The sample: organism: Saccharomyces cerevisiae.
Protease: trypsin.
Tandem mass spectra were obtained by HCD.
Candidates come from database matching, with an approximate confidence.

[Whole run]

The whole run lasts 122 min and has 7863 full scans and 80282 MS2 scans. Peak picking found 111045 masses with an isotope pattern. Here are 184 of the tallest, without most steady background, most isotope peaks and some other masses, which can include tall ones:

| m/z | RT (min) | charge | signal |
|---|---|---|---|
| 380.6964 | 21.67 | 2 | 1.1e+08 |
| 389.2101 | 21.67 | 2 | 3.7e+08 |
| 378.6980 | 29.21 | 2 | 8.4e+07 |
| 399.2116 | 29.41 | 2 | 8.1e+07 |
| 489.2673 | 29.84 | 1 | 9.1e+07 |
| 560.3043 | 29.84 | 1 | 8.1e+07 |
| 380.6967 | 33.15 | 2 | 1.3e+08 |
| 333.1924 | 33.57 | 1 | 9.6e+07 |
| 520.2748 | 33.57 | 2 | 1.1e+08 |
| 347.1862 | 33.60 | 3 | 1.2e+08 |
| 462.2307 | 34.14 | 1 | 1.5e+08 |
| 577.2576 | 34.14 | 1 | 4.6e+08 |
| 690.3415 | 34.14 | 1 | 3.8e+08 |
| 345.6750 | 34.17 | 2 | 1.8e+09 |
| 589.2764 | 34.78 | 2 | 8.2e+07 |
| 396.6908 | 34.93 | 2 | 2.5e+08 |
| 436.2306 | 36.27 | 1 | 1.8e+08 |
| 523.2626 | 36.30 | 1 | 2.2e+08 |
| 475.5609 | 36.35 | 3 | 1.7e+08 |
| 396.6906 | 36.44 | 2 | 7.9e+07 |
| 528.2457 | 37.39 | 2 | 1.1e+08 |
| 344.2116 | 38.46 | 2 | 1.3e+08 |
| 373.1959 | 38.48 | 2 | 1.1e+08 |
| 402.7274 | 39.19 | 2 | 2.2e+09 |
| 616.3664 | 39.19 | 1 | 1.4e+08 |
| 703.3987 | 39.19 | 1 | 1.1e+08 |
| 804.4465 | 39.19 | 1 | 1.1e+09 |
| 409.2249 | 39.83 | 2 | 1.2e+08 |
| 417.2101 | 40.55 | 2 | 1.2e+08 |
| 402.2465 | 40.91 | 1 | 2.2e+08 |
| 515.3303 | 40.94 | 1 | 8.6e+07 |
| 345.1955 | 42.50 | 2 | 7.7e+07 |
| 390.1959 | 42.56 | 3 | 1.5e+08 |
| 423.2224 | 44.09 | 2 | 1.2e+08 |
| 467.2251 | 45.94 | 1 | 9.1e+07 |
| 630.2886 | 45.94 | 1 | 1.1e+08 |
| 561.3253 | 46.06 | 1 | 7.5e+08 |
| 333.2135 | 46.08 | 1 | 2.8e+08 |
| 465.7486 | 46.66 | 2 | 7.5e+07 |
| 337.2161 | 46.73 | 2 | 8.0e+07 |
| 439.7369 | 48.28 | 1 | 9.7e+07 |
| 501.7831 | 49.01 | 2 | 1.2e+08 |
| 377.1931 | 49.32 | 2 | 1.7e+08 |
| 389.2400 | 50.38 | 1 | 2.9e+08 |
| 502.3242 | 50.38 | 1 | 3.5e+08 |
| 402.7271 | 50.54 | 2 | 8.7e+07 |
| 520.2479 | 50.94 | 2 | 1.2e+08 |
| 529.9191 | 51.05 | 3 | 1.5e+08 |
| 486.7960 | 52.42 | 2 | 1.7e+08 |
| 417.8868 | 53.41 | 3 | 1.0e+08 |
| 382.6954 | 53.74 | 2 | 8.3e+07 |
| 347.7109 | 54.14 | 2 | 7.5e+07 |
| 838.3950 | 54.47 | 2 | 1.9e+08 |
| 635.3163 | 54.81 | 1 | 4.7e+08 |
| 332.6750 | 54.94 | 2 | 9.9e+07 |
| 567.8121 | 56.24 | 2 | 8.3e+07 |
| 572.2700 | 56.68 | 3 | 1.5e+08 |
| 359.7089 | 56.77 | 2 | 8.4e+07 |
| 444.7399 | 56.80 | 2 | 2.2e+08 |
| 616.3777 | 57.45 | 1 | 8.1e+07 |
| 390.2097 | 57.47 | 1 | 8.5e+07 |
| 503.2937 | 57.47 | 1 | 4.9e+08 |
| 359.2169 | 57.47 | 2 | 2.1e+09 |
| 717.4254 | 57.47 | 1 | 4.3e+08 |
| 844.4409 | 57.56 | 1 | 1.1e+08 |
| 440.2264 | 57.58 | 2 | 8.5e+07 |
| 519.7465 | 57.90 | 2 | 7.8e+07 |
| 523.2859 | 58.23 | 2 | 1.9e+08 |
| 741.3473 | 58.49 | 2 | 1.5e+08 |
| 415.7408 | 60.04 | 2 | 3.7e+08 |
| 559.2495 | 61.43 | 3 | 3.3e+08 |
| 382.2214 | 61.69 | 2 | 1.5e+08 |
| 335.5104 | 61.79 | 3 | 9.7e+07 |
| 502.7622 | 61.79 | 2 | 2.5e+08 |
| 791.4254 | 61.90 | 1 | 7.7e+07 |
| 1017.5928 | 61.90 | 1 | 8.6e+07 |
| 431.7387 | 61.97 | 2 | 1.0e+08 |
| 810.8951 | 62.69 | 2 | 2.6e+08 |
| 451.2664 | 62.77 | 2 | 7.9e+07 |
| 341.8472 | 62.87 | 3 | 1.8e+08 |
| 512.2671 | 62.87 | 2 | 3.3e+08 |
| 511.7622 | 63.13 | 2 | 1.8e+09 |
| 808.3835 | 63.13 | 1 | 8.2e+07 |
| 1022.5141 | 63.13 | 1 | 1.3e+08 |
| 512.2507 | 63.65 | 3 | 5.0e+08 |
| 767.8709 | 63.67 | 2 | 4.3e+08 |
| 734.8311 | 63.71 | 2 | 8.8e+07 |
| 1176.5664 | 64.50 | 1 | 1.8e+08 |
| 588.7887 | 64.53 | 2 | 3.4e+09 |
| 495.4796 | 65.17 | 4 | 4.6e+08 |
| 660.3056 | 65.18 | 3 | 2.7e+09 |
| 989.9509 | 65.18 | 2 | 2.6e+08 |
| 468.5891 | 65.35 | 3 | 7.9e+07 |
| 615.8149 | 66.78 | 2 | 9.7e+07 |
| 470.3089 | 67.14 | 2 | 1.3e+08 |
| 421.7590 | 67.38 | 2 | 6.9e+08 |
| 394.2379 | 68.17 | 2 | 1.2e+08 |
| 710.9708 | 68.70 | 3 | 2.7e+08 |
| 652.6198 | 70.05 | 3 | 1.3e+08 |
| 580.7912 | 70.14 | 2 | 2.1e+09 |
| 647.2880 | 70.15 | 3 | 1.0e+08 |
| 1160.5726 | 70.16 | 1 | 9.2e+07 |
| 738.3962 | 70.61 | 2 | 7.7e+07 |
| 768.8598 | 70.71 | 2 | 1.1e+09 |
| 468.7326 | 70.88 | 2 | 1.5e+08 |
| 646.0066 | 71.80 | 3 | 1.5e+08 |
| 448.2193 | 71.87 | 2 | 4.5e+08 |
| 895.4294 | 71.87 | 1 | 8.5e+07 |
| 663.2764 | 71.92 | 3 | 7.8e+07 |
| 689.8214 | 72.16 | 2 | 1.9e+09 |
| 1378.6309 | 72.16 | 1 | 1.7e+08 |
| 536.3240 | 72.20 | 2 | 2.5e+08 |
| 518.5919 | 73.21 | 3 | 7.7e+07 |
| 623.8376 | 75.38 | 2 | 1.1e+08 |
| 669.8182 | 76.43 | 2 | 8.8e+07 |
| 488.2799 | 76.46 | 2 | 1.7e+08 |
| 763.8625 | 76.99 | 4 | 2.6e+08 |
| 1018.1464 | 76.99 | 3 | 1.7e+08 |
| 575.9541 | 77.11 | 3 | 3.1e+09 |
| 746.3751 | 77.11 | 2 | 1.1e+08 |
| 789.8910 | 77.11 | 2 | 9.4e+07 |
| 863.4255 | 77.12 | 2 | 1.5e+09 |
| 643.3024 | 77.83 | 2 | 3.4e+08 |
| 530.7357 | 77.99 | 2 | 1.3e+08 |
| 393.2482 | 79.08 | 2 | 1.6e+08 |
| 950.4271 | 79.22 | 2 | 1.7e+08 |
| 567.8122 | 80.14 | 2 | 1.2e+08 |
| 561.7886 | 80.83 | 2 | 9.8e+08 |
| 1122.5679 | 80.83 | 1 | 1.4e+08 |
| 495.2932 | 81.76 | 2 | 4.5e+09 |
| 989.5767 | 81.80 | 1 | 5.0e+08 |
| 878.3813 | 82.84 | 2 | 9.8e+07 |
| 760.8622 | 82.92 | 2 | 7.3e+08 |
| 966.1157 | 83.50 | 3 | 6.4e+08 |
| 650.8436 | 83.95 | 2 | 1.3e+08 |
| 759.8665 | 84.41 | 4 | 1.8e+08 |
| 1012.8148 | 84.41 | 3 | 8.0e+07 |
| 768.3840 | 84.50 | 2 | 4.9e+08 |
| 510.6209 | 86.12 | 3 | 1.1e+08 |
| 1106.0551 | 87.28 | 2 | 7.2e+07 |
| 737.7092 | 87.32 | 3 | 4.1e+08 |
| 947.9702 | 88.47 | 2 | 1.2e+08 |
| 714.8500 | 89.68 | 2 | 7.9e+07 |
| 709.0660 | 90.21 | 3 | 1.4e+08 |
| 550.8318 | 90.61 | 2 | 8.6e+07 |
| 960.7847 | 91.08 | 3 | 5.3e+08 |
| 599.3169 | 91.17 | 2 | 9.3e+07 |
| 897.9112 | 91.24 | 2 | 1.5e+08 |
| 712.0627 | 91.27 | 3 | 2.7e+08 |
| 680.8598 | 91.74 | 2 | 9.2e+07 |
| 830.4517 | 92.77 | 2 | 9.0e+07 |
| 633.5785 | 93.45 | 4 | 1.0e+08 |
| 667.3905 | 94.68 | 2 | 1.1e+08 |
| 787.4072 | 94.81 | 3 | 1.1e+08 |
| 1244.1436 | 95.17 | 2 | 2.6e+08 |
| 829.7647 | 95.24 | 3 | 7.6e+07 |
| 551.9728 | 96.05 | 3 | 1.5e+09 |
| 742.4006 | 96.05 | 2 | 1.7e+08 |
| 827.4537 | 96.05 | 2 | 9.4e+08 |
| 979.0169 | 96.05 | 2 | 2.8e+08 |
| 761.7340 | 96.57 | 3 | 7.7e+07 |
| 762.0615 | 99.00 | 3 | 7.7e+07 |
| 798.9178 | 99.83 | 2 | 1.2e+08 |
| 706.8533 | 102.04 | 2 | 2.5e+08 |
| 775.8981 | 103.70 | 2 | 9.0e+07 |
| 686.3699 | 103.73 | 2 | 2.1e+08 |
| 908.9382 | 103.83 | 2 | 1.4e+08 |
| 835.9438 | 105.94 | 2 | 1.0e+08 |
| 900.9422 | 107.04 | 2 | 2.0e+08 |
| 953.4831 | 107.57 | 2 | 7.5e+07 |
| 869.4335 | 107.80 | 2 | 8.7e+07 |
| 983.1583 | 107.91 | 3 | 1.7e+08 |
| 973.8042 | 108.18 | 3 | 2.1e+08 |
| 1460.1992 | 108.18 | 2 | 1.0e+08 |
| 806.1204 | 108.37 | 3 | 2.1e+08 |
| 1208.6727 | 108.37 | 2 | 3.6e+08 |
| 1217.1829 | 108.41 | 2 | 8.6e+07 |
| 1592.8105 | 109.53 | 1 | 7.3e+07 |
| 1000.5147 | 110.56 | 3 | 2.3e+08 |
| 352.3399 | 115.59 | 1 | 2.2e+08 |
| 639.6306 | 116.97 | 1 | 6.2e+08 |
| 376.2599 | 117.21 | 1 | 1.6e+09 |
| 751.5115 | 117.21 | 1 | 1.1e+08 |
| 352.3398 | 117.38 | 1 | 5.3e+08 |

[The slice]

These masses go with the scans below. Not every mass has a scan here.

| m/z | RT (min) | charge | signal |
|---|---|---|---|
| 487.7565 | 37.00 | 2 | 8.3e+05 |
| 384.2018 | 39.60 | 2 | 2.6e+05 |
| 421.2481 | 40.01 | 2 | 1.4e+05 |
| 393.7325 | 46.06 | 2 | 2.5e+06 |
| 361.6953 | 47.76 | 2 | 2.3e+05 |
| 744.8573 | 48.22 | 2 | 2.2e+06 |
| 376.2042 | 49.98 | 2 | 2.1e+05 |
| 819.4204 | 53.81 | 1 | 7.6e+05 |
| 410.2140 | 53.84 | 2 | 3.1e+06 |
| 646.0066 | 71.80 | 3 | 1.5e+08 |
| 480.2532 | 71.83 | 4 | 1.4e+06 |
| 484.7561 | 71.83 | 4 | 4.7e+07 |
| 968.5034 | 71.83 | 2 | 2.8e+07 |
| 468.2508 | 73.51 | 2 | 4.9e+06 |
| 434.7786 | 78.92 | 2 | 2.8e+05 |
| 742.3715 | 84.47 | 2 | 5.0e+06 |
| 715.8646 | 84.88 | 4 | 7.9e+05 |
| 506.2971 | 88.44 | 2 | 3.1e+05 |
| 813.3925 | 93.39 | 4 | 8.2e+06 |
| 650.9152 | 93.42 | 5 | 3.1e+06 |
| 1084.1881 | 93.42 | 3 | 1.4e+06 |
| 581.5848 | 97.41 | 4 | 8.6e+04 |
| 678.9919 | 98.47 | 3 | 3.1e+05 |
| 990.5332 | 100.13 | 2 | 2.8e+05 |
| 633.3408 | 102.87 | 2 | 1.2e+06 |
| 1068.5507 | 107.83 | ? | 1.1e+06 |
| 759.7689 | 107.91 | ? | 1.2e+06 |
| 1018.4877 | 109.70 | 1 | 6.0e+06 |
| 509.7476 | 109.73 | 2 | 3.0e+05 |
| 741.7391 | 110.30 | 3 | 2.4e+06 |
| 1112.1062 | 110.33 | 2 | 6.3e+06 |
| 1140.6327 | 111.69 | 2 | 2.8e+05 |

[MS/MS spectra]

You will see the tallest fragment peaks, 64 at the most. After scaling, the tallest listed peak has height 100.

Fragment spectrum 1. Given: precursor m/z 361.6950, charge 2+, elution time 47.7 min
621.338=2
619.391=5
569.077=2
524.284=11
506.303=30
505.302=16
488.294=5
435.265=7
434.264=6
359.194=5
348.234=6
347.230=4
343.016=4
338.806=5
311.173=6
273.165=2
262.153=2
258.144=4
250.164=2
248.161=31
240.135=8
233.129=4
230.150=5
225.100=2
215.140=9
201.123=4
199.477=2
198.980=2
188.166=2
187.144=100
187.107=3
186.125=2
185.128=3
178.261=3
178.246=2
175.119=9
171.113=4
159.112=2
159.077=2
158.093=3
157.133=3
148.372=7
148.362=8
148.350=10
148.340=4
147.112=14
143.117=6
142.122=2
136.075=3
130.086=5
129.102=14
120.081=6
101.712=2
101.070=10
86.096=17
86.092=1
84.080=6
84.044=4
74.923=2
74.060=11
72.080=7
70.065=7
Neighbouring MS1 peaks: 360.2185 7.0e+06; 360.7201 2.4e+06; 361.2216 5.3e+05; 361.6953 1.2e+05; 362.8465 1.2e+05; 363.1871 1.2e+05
Proposed sequence: unidentified

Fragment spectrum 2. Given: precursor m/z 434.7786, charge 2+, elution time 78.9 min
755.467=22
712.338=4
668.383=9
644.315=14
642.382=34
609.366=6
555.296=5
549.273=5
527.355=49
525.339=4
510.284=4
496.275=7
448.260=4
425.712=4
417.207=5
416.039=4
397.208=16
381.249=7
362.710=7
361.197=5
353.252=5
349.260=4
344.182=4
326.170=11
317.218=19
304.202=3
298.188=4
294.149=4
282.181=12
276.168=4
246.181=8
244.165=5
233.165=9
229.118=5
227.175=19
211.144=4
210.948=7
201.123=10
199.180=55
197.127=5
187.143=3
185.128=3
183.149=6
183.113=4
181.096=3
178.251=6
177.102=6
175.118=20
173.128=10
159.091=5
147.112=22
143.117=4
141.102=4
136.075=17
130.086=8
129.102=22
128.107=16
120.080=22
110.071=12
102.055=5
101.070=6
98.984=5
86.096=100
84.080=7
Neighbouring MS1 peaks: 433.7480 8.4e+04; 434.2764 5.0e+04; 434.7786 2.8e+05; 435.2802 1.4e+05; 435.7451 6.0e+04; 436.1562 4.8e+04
Proposed sequence: ILDPIAVK
P(correct): 98%
Interpreted peaks:
147.112 → y1
246.181 → y2
317.218 → y3
527.355 → y5
642.382 → y6
755.467 → y7
227.175 → b2
129.102 → y1-H2O
130.086 → y1-NH3
199.180 → a2
183.149 → int PI-CO
185.128 → int IA
201.123 → int LD-CO
211.144 → int PI
229.118 → int LD
282.181 → int PIA
326.170 → int LDP
381.249 → int PIAV
397.208 → int DPIA
84.080 → imm K-NH3
86.096 → imm L/I

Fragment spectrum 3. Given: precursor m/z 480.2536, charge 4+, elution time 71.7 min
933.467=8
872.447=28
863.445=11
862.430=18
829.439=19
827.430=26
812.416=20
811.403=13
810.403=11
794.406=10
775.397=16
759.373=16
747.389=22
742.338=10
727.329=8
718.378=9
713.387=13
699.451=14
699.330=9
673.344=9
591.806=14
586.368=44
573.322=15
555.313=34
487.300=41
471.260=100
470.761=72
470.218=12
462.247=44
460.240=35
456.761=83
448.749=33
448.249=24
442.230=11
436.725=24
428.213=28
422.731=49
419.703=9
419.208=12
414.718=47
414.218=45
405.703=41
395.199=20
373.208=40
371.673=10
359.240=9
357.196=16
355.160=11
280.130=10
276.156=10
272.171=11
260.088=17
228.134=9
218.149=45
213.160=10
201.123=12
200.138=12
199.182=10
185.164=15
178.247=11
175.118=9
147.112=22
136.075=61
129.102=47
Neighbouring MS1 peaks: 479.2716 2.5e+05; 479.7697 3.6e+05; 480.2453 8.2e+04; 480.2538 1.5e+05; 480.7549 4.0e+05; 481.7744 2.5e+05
Proposed sequence: KGSKEDNLIAS[-18.0106]GYLSPEK
P(correct): 60%
Other possibilities: KGSKEDNLIASGYLS[-18.0106]PEK 5%
Same sequence; the site is what is uncertain.
Interpreted peaks (top candidate):
147.112 → y1
276.156 → y2
373.208 → y3
460.240 → y4
573.322 → y5
862.430 → y8
933.467 → y9
759.373 → b7
872.447 → b8
436.725 → b8²⁺
591.806 → b12²⁺
673.344 → b13²⁺
129.102 → y1-H2O
442.230 → y4-H2O
555.313 → y5-H2O
718.378 → y6-H2O
775.397 → y7-H2O
742.338 → b7-NH3
371.673 → b7-NH3²⁺
428.213 → b8-NH3²⁺
136.075 → imm Y

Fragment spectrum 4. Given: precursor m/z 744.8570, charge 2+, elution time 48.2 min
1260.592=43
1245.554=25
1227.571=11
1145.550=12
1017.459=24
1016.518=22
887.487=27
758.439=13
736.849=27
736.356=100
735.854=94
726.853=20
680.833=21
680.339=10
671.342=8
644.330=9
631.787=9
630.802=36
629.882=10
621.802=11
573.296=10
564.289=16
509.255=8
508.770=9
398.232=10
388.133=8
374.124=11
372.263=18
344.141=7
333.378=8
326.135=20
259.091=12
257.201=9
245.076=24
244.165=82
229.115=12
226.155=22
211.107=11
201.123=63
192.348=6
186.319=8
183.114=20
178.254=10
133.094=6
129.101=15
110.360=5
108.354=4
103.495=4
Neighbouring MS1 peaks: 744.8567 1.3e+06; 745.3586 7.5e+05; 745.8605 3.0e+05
Proposed sequence: EVDEEEEEKKPK
P(correct): 99%
Interpreted peaks:
244.165 → y2
372.263 → y3
758.439 → y6
887.487 → y7
1016.518 → y8
508.770 → y8²⁺
1145.550 → y9
573.296 → y9²⁺
1260.592 → y10
630.802 → y10²⁺
680.339 → y11²⁺
229.115 → b2
344.141 → b3
1245.554 → b10
129.101 → y1-H2O
226.155 → y2-H2O
564.289 → y9-H2O²⁺
621.802 → y10-H2O²⁺
671.342 → y11-H2O²⁺
211.107 → b2-H2O
326.135 → b3-H2O
201.123 → a2
735.854 → precursor-H2O²⁺
736.356 → precursor-NH3²⁺
245.076 → int DE
259.091 → int EE
388.133 → int EEE

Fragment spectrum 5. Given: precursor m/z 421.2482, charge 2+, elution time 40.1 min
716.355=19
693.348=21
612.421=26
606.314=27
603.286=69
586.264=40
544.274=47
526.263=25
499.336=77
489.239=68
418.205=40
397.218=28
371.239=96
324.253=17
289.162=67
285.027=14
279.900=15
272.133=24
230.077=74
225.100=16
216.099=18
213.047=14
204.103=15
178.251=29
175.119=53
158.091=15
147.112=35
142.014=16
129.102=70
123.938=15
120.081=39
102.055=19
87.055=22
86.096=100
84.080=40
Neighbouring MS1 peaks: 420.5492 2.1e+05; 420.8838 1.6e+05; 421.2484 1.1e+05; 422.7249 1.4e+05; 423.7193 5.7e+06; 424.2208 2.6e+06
Proposed sequence: DNIKPVR
P(correct): 65%
Interpreted peaks:
175.119 → y1
371.239 → y3
499.336 → y4
612.421 → y5
230.077 → b2
158.091 → y1-NH3
213.047 → b2-NH3
84.080 → imm K-NH3
86.096 → imm L/I
87.055 → imm N
Probably co-isolated: KANTEINAENR [z=3] - y2 289.162, y3 418.205, y4 489.239, b5 544.274, y5 603.286

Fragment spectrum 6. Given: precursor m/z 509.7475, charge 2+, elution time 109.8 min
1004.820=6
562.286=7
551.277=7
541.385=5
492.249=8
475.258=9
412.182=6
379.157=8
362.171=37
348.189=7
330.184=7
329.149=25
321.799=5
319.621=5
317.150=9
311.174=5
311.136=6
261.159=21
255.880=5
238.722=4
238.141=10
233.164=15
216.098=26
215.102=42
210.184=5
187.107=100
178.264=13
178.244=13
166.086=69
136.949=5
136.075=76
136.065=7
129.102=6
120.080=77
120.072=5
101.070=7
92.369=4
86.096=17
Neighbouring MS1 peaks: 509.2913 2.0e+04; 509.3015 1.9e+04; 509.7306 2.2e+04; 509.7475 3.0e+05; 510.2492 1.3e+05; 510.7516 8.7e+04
Proposed sequence: DVFLSQYF
P(correct): 99%
Interpreted peaks:
166.086 → y1
329.149 → y2
215.102 → b2
362.171 → b3
475.258 → b4
562.286 → b5
311.136 → y2-H2O
187.107 → a2
216.098 → int SQ
233.164 → int FL-CO
261.159 → int FL
348.189 → int FLS
86.096 → imm L/I
101.070 → imm Q
120.080 → imm F
136.075 → imm Y

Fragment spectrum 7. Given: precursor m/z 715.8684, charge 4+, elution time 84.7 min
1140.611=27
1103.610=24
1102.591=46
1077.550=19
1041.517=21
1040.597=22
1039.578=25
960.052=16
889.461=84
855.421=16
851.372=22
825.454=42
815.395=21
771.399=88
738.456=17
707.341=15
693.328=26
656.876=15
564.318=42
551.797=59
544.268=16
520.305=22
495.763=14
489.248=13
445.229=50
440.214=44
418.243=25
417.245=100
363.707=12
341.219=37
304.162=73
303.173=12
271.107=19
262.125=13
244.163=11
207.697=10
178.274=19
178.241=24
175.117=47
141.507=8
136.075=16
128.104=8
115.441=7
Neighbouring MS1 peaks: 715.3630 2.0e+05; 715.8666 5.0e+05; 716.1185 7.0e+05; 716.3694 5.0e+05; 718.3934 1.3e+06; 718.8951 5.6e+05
Proposed sequence: KEYRPVDTIPLNDLESTPVM[+15.9949]VNSAR
P(correct): 90%
Interpreted peaks:
175.117 → y1
693.328 → y6
889.461 → y8
445.229 → y8²⁺
495.763 → y9²⁺
1077.550 → y10
1102.591 → b9
551.797 → b9²⁺
656.876 → b11²⁺
771.399 → b13²⁺
825.454 → y8-CH4SO
440.214 → int PLND
136.075 → imm Y

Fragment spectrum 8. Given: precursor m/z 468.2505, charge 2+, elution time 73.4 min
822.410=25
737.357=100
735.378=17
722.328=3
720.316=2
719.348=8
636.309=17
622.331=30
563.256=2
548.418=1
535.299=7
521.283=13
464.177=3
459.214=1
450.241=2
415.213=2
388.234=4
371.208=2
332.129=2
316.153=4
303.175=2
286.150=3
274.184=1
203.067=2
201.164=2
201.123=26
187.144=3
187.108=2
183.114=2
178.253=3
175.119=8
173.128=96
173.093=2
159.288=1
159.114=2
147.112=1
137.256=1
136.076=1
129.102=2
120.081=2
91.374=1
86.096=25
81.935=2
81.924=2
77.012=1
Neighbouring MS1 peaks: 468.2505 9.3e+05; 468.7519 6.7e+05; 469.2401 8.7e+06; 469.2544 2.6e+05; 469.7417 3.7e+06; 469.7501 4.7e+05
Proposed sequence: ISVDAFQR
P(correct): 99%
Interpreted peaks:
175.119 → y1
303.175 → y2
450.241 → y3
521.283 → y4
636.309 → y5
735.378 → y6
822.410 → y7
201.123 → b2
286.150 → y2-NH3
183.114 → b2-H2O
173.128 → a2
159.114 → int SV-CO
187.108 → int SV
86.096 → imm L/I
120.081 → imm F

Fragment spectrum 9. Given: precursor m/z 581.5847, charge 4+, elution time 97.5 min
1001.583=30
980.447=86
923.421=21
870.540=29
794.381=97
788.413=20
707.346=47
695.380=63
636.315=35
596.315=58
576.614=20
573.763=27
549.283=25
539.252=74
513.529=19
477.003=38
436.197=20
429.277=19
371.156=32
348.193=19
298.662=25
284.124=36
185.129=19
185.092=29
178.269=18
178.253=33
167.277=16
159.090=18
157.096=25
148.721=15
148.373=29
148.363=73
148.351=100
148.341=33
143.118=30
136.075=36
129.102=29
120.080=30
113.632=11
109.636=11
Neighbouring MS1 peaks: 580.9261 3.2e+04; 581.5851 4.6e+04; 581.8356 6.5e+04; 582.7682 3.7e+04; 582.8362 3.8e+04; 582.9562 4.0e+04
Proposed sequence: LRDPNVISTINVMSLAAVGKPK
P(correct): 60%
Interpreted peaks:
429.277 → y4
870.540 → y9
1001.583 → y10
596.315 → b5
298.662 → b5²⁺
695.380 → b6
348.193 → b6²⁺
129.102 → y1-H2O

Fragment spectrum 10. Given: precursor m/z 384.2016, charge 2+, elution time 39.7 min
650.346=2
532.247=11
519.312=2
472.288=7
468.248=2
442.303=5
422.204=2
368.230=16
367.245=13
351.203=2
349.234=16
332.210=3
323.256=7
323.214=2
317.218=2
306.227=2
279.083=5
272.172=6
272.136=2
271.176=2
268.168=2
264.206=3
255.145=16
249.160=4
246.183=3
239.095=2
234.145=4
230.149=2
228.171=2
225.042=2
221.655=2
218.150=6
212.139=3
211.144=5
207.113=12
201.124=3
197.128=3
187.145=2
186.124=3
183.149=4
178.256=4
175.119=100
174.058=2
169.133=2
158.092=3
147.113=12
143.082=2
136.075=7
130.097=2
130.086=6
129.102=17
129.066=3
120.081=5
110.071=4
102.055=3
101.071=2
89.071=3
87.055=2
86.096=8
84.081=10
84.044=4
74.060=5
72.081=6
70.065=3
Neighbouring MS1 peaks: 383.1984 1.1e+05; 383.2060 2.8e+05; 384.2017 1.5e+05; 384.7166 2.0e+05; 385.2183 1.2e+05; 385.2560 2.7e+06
Proposed sequence: TM[+15.9949]VSVSK
P(correct): 90%
Interpreted peaks:
147.113 → y1
234.145 → y2
519.312 → y5
129.102 → y1-H2O
130.086 → y1-NH3
74.060 → a1
72.081 → imm V
84.081 → imm K-NH3

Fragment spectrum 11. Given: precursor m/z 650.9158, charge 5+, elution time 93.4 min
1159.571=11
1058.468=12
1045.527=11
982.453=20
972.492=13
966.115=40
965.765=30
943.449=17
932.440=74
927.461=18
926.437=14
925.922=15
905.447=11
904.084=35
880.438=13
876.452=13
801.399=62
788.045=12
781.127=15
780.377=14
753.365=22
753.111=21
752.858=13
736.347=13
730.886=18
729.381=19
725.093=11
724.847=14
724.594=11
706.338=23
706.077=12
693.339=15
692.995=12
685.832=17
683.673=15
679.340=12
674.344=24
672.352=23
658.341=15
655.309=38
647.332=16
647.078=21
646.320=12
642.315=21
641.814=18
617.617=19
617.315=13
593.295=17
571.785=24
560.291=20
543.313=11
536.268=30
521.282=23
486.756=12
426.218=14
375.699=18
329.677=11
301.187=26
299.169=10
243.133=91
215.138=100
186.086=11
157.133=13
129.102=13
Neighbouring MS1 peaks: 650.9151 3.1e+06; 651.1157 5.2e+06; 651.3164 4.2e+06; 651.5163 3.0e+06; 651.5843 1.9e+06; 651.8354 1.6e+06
Proposed sequence: LELGQGQYHSIEHYALHDNIMEEIEGPK
P(correct): 90%
Interpreted peaks:
301.187 → y3
543.313 → y5
672.352 → y6
801.399 → y7
932.440 → y8
1045.527 → y9
1159.571 → y10
706.338 → y12²⁺
788.045 → y20³⁺
904.084 → y23³⁺
965.765 → y25³⁺
243.133 → b2
129.102 → y1-H2O
571.785 → y10-NH3²⁺
215.138 → a2
299.169 → int LGQ

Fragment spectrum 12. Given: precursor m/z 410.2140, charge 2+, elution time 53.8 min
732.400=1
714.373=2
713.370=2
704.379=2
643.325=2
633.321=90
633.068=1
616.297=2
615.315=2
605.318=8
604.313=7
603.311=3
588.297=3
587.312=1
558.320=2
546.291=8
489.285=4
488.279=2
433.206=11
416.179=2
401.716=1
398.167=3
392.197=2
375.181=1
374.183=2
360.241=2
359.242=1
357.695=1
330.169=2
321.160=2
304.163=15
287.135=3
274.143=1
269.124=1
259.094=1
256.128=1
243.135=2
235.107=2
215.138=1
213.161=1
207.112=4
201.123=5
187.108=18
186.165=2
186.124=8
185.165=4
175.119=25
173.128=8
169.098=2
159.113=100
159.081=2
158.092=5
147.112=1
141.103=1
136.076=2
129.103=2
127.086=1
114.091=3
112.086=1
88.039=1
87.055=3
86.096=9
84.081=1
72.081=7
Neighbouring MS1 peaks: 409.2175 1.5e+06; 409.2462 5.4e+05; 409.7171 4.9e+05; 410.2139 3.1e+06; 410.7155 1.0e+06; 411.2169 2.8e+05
Proposed sequence: SVSLEER
P(correct): 99%
Interpreted peaks:
175.119 → y1
304.163 → y2
433.206 → y3
546.291 → y4
633.321 → y5
187.108 → b2
274.143 → b3
158.092 → y1-NH3
287.135 → y2-NH3
416.179 → y3-NH3
615.315 → y5-H2O
616.297 → y5-NH3
357.695 → y6-H2O²⁺
169.098 → b2-H2O
256.128 → b3-H2O
159.113 → a2
173.128 → int SL-CO
201.123 → int SL
215.138 → int LE-CO
243.135 → int LE
259.094 → int EE
330.169 → int SLE
72.081 → imm V
86.096 → imm L/I
112.086 → imm R-NH3

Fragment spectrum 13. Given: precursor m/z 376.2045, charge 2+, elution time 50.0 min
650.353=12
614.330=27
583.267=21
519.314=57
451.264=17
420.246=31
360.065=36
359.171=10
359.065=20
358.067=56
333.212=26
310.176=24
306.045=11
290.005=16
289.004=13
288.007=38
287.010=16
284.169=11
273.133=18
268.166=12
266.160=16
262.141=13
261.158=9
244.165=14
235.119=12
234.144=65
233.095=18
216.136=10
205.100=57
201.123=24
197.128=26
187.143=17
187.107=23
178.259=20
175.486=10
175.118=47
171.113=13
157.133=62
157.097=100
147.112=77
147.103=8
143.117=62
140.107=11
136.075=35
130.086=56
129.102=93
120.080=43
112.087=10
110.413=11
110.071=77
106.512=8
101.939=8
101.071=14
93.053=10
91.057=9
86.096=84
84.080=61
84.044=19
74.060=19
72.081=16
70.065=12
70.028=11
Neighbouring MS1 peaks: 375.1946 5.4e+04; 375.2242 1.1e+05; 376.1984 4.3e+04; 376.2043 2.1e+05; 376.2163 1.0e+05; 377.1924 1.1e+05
Relative to scan 10, the neutral mass is about 15.99 Da lighter. The peaks in common include scan 10's y1, y2 and y5.
Proposed sequence: TMVSVSK
P(correct): 99%
Interpreted peaks:
147.112 → y1
234.144 → y2
333.212 → y3
420.246 → y4
519.314 → y5
650.353 → y6
233.095 → b2
129.102 → y1-H2O
130.086 → y1-NH3
216.136 → y2-H2O
74.060 → a1
205.100 → a2
72.081 → imm V
84.080 → imm K-NH3

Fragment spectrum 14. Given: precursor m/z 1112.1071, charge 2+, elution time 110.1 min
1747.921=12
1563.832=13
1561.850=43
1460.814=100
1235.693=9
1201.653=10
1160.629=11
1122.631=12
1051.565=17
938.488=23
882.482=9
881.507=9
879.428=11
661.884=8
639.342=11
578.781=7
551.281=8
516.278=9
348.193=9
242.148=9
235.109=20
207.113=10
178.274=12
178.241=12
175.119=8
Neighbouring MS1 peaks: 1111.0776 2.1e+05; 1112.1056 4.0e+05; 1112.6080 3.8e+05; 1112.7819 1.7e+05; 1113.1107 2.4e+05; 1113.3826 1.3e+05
Proposed sequence: SFLQSVTPQLALGLETLYSR
P(correct): 99%
Interpreted peaks:
175.119 → y1
639.342 → y5
938.488 → y8
1051.565 → y9
1122.631 → y10
1235.693 → y11
1460.814 → y13
1561.850 → y14
235.109 → b2
348.193 → b3
207.113 → a2
242.148 → int LQ

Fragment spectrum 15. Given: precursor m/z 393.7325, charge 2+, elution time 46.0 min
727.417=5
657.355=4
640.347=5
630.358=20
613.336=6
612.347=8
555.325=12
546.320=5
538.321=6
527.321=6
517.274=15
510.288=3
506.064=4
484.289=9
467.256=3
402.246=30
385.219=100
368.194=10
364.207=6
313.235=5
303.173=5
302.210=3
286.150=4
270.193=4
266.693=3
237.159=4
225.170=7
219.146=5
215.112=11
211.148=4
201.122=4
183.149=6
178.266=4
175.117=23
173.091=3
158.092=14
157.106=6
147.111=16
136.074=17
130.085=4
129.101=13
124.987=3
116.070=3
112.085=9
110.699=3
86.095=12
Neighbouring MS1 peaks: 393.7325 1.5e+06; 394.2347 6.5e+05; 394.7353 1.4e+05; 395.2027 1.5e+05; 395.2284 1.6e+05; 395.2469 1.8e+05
Proposed sequence: RLDVAGR
P(correct): 99%
Interpreted peaks:
175.117 → y1
402.246 → y4
517.274 → y5
630.358 → y6
270.193 → b2
385.219 → b3
484.289 → b4
555.325 → b5
612.347 → b6
158.092 → y1-NH3
215.112 → y2-NH3
286.150 → y3-NH3
613.336 → y6-NH3
368.194 → b3-NH3
86.095 → imm L/I

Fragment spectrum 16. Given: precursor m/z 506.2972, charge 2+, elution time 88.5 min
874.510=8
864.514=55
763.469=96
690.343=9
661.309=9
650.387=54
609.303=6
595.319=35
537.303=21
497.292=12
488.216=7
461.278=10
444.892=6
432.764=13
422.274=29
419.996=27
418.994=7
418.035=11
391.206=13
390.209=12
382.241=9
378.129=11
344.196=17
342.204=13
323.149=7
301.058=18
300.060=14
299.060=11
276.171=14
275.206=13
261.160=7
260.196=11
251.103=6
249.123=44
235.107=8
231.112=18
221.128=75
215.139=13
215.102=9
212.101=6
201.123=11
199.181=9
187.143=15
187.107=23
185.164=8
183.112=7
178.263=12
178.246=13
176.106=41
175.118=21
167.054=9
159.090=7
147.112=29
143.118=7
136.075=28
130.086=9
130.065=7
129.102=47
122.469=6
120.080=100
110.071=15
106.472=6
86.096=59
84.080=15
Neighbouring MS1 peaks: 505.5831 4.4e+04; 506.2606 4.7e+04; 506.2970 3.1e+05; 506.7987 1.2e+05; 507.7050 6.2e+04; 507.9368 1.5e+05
Proposed sequence: FTLLDFKK
P(correct): 99%
Interpreted peaks:
147.112 → y1
275.206 → y2
422.274 → y3
537.303 → y4
650.387 → y5
763.469 → y6
382.241 → y6²⁺
864.514 → y7
432.764 → y7²⁺
249.123 → b2
129.102 → y1-H2O
130.086 → y1-NH3
231.112 → b2-H2O
344.196 → b3-H2O
221.128 → a2
497.292 → precursor-H2O²⁺
187.143 → int TL-CO
215.139 → int TL
276.171 → int FK
342.204 → int LLD
84.080 → imm K-NH3
86.096 → imm L/I
120.080 → imm F

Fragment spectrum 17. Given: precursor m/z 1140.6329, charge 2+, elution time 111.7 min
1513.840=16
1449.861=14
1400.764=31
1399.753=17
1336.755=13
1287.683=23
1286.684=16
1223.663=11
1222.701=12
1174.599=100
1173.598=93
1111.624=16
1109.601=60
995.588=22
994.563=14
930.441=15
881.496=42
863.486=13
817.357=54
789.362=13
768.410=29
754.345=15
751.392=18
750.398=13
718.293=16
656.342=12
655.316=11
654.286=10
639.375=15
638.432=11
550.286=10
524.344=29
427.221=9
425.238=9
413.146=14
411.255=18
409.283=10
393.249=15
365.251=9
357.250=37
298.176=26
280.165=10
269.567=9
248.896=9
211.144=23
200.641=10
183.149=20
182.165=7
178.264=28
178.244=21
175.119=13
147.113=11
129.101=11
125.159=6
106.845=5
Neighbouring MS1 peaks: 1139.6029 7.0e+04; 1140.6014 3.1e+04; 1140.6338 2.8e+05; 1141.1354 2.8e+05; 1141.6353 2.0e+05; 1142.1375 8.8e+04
Proposed sequence: ELDPISLILIPGETM[+15.9949]WVPIK
P(correct): 90%
Interpreted peaks:
147.113 → y1
357.250 → y3
1173.598 → y10
1286.684 → y11
1399.753 → y12
768.410 → b7
881.496 → b8
129.101 → y1-H2O
1109.601 → y10-CH4SO
550.286 → b5-H2O
750.398 → b7-H2O
863.486 → b8-H2O
280.165 → int PIS-H2O
298.176 → int PIS
524.344 → int PISLI
1174.599 → y10 13C
1287.683 → y11 13C

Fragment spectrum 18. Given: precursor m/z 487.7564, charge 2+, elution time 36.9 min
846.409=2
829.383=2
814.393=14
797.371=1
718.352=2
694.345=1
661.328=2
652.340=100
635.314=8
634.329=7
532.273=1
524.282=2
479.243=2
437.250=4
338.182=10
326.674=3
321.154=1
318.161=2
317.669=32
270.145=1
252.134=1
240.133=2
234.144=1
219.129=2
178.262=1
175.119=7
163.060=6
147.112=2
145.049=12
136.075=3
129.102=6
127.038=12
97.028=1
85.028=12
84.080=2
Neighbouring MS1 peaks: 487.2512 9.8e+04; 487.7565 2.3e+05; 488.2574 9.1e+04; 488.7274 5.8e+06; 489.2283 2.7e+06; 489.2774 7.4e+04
Proposed sequence: KQWEQQK
P(correct): 90%
Interpreted peaks:
147.112 → y1
532.273 → y4
718.352 → y5
846.409 → y6
129.102 → y1-H2O
829.383 → y6-NH3
240.133 → b2-NH3
479.243 → precursor-NH3²⁺
84.080 → imm K-NH3

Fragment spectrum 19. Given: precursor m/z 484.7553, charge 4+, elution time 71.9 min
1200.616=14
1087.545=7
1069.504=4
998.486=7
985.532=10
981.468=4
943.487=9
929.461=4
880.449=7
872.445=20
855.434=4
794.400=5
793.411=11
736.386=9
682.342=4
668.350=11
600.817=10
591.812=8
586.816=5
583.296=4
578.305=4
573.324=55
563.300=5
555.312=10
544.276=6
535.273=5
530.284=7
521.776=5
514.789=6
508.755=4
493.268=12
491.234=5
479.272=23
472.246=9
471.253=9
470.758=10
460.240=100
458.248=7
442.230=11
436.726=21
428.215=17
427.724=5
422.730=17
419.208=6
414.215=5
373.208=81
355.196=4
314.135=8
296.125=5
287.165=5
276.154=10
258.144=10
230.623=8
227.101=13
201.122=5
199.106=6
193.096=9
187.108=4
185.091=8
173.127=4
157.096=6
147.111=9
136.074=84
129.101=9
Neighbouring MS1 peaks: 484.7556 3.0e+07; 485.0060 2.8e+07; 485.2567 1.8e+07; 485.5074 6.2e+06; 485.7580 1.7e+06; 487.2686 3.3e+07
Proposed sequence: KGSKEDNLIASGYLSPEK
P(correct): 99%
Interpreted peaks:
147.111 → y1
276.154 → y2
373.208 → y3
187.108 → y3²⁺
460.240 → y4
230.623 → y4²⁺
573.324 → y5
287.165 → y5²⁺
736.386 → y6
793.411 → y7
880.449 → y8
872.445 → b8
436.726 → b8²⁺
985.532 → b9
493.268 → b9²⁺
1200.616 → b12
600.817 → b12²⁺
682.342 → b13²⁺
129.101 → y1-H2O
258.144 → y2-H2O
355.196 → y3-H2O
442.230 → y4-H2O
555.312 → y5-H2O
427.724 → b8-H2O²⁺
428.215 → b8-NH3²⁺
563.300 → b11-H2O²⁺
591.812 → b12-H2O²⁺
157.096 → int SP-CO
173.127 → int LS-CO
185.091 → int SP
199.106 → int PE-CO
201.122 → int LS
227.101 → int PE
296.125 → int SPE-H2O
314.135 → int SPE
136.074 → imm Y

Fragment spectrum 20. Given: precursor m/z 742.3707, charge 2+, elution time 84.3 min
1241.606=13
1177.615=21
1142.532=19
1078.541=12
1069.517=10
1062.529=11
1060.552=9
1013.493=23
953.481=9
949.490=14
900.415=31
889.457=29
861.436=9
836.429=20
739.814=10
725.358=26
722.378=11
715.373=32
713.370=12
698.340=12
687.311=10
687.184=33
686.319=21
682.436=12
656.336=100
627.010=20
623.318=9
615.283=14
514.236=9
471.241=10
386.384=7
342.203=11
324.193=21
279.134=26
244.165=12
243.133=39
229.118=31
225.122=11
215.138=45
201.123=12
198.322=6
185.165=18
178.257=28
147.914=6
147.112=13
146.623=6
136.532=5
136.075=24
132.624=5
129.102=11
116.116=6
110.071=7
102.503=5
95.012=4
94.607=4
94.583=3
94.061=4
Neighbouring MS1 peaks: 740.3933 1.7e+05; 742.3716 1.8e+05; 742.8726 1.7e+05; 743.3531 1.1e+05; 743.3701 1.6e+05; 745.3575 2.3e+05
Proposed sequence: EIVEIDVATYGM[+15.9949]K
P(correct): 99%
Interpreted peaks:
147.112 → y1
514.236 → y4
615.283 → y5
686.319 → y6
900.415 → y8
1013.493 → y9
1142.532 → y10
1241.606 → y11
243.133 → b2
342.203 → b3
471.241 → b4
129.102 → y1-H2O
1078.541 → y10-CH4SO
1177.615 → y11-CH4SO
225.122 → b2-H2O
324.193 → b3-H2O
215.138 → a2
136.075 → imm Y

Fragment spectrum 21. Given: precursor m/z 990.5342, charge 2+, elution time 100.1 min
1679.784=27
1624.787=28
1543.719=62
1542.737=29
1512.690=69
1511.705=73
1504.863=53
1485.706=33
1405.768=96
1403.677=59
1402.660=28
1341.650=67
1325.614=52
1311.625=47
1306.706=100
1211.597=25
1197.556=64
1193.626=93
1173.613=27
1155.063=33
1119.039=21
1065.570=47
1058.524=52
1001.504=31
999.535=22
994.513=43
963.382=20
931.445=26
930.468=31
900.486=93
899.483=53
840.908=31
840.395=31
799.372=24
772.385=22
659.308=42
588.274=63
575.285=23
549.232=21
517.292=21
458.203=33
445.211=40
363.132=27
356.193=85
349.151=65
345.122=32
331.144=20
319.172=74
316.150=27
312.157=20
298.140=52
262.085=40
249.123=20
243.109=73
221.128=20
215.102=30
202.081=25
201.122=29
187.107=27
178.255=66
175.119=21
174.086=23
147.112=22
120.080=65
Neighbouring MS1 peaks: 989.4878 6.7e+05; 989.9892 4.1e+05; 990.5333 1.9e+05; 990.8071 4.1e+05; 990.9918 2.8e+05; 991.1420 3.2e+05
Proposed sequence: M[+15.9949]NTLVVIQASQGLATYVR
P(correct): 99%
Interpreted peaks:
175.119 → y1
994.513 → y9
1065.570 → y10
1193.626 → y11
1306.706 → y12
1405.768 → y13
1504.863 → y14
262.085 → b2
363.132 → b3
575.285 → b5
345.122 → b3-H2O
458.203 → b4-H2O
Probably co-isolated: NQLIWQSQNNADFFVR [z=2] - b2 243.109, b3 356.193, y10 1197.556, y11 1325.614, y12 1511.705, y13 1624.787

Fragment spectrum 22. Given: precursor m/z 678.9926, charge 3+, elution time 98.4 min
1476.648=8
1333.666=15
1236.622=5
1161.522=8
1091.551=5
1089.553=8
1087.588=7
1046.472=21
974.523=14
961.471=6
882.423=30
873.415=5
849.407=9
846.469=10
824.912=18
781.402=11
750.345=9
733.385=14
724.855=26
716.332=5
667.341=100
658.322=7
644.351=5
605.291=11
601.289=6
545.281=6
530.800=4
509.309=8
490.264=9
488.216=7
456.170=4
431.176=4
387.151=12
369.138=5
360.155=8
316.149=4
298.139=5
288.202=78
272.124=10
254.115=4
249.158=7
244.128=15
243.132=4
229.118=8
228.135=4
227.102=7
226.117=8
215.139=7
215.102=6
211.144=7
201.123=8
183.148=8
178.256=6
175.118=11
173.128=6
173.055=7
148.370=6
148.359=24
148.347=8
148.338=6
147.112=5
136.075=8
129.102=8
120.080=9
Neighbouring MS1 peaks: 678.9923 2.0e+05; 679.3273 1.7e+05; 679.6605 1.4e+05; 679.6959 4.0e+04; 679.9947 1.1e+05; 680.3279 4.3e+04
Proposed sequence: N[+0.9840]GVDSLDPFDQIKDSDIR
P(correct): 98%
Interpreted peaks:
175.118 → y1
288.202 → y2
490.264 → y4
605.291 → y5
733.385 → y6
846.469 → y7
974.523 → y8
1089.553 → y9
545.281 → y9²⁺
1236.622 → y10
1333.666 → y11
667.341 → y11²⁺
724.855 → y12²⁺
781.402 → y13²⁺
824.912 → y14²⁺
882.423 → y15²⁺
173.055 → b2
272.124 → b3
387.151 → b4
873.415 → y15-H2O²⁺
254.115 → b3-H2O
369.138 → b4-H2O
456.170 → b5-H2O
244.128 → a3
173.128 → int SL-CO
201.123 → int SL
215.102 → int VD
229.118 → int LD
298.139 → int DSL-H2O
316.149 → int DSL
360.155 → int DPF
431.176 → int DSLD
488.216 → int PFDQ
120.080 → imm F

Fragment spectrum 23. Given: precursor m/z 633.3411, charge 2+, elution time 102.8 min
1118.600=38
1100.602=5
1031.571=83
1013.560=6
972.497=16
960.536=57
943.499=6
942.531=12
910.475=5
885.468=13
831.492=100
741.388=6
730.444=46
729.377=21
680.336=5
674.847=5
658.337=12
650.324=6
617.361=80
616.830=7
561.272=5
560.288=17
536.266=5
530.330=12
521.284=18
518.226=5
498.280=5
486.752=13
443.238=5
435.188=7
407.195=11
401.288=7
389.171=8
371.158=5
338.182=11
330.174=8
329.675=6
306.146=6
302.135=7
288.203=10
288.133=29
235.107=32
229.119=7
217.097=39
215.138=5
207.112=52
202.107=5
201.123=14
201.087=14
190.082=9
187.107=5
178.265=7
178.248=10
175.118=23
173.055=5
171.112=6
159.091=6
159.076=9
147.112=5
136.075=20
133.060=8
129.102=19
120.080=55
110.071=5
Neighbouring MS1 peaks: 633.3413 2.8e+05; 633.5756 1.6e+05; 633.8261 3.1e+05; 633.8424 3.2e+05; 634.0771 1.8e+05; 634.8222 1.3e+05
Proposed sequence: FSAETLSELIR
P(correct): 99%
Interpreted peaks:
175.118 → y1
288.203 → y2
401.288 → y3
530.330 → y4
617.361 → y5
730.444 → y6
831.492 → y7
960.536 → y8
1031.571 → y9
1118.600 → y10
235.107 → b2
306.146 → b3
435.188 → b4
942.531 → y8-H2O
943.499 → y8-NH3
1013.560 → y9-H2O
1100.602 → y10-H2O
217.097 → b2-H2O
288.133 → b3-H2O
518.226 → b5-H2O
207.112 → a2
407.195 → a4
159.076 → int SA
201.087 → int AE
201.123 → int LS
215.138 → int TL
302.135 → int AET
120.080 → imm F
Probably co-isolated: LKDNHATYQLDLFSGVAHGFAAR [z=4] - y5 521.284, y7 729.377, y9 885.468, y10 972.497

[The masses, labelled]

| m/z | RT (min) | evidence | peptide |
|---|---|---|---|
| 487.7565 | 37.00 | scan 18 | KQWEQQK |
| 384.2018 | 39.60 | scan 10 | TM[+15.9949]VSVSK |
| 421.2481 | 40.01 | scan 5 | DNIKPVR (uncertain) |
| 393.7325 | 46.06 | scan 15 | RLDVAGR |
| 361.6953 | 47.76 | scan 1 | not assigned |
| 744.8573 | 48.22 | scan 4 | EVDEEEEEKKPK |
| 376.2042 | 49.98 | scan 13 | TMVSVSK |
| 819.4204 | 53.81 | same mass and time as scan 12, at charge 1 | SVSLEER |
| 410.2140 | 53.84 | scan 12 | SVSLEER |
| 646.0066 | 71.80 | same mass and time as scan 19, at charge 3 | KGSKEDNLIASGYLSPEK |
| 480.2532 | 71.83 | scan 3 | KGSKEDNLIAS[-18.0106]GYLSPEK (uncertain) |
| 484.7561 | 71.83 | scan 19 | KGSKEDNLIASGYLSPEK |
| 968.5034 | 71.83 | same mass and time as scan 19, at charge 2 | KGSKEDNLIASGYLSPEK |
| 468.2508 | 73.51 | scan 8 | ISVDAFQR |
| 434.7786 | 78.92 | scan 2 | ILDPIAVK |
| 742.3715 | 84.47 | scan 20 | EIVEIDVATYGM[+15.9949]K |
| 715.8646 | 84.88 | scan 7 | KEYRPVDTIPLNDLESTPVM[+15.9949]VNSAR |
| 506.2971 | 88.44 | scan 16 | FTLLDFKK |
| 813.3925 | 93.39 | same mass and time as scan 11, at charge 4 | LELGQGQYHSIEHYALHDNIMEEIEGPK |
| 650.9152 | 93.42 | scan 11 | LELGQGQYHSIEHYALHDNIMEEIEGPK |
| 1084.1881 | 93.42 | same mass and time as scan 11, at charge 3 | LELGQGQYHSIEHYALHDNIMEEIEGPK |
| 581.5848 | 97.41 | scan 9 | LRDPNVISTINVMSLAAVGKPK (uncertain) |
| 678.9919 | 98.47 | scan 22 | N[+0.9840]GVDSLDPFDQIKDSDIR |
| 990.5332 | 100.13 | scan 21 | M[+15.9949]NTLVVIQASQGLATYVR |
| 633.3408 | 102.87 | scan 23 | FSAETLSELIR |
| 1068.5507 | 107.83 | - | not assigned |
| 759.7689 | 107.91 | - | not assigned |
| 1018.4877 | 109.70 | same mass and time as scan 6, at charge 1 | DVFLSQYF |
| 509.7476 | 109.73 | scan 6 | DVFLSQYF |
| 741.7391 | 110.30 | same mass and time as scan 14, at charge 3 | SFLQSVTPQLALGLETLYSR |
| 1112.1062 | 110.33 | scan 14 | SFLQSVTPQLALGLETLYSR |
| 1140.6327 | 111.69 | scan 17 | ELDPISLILIPGETM[+15.9949]WVPIK |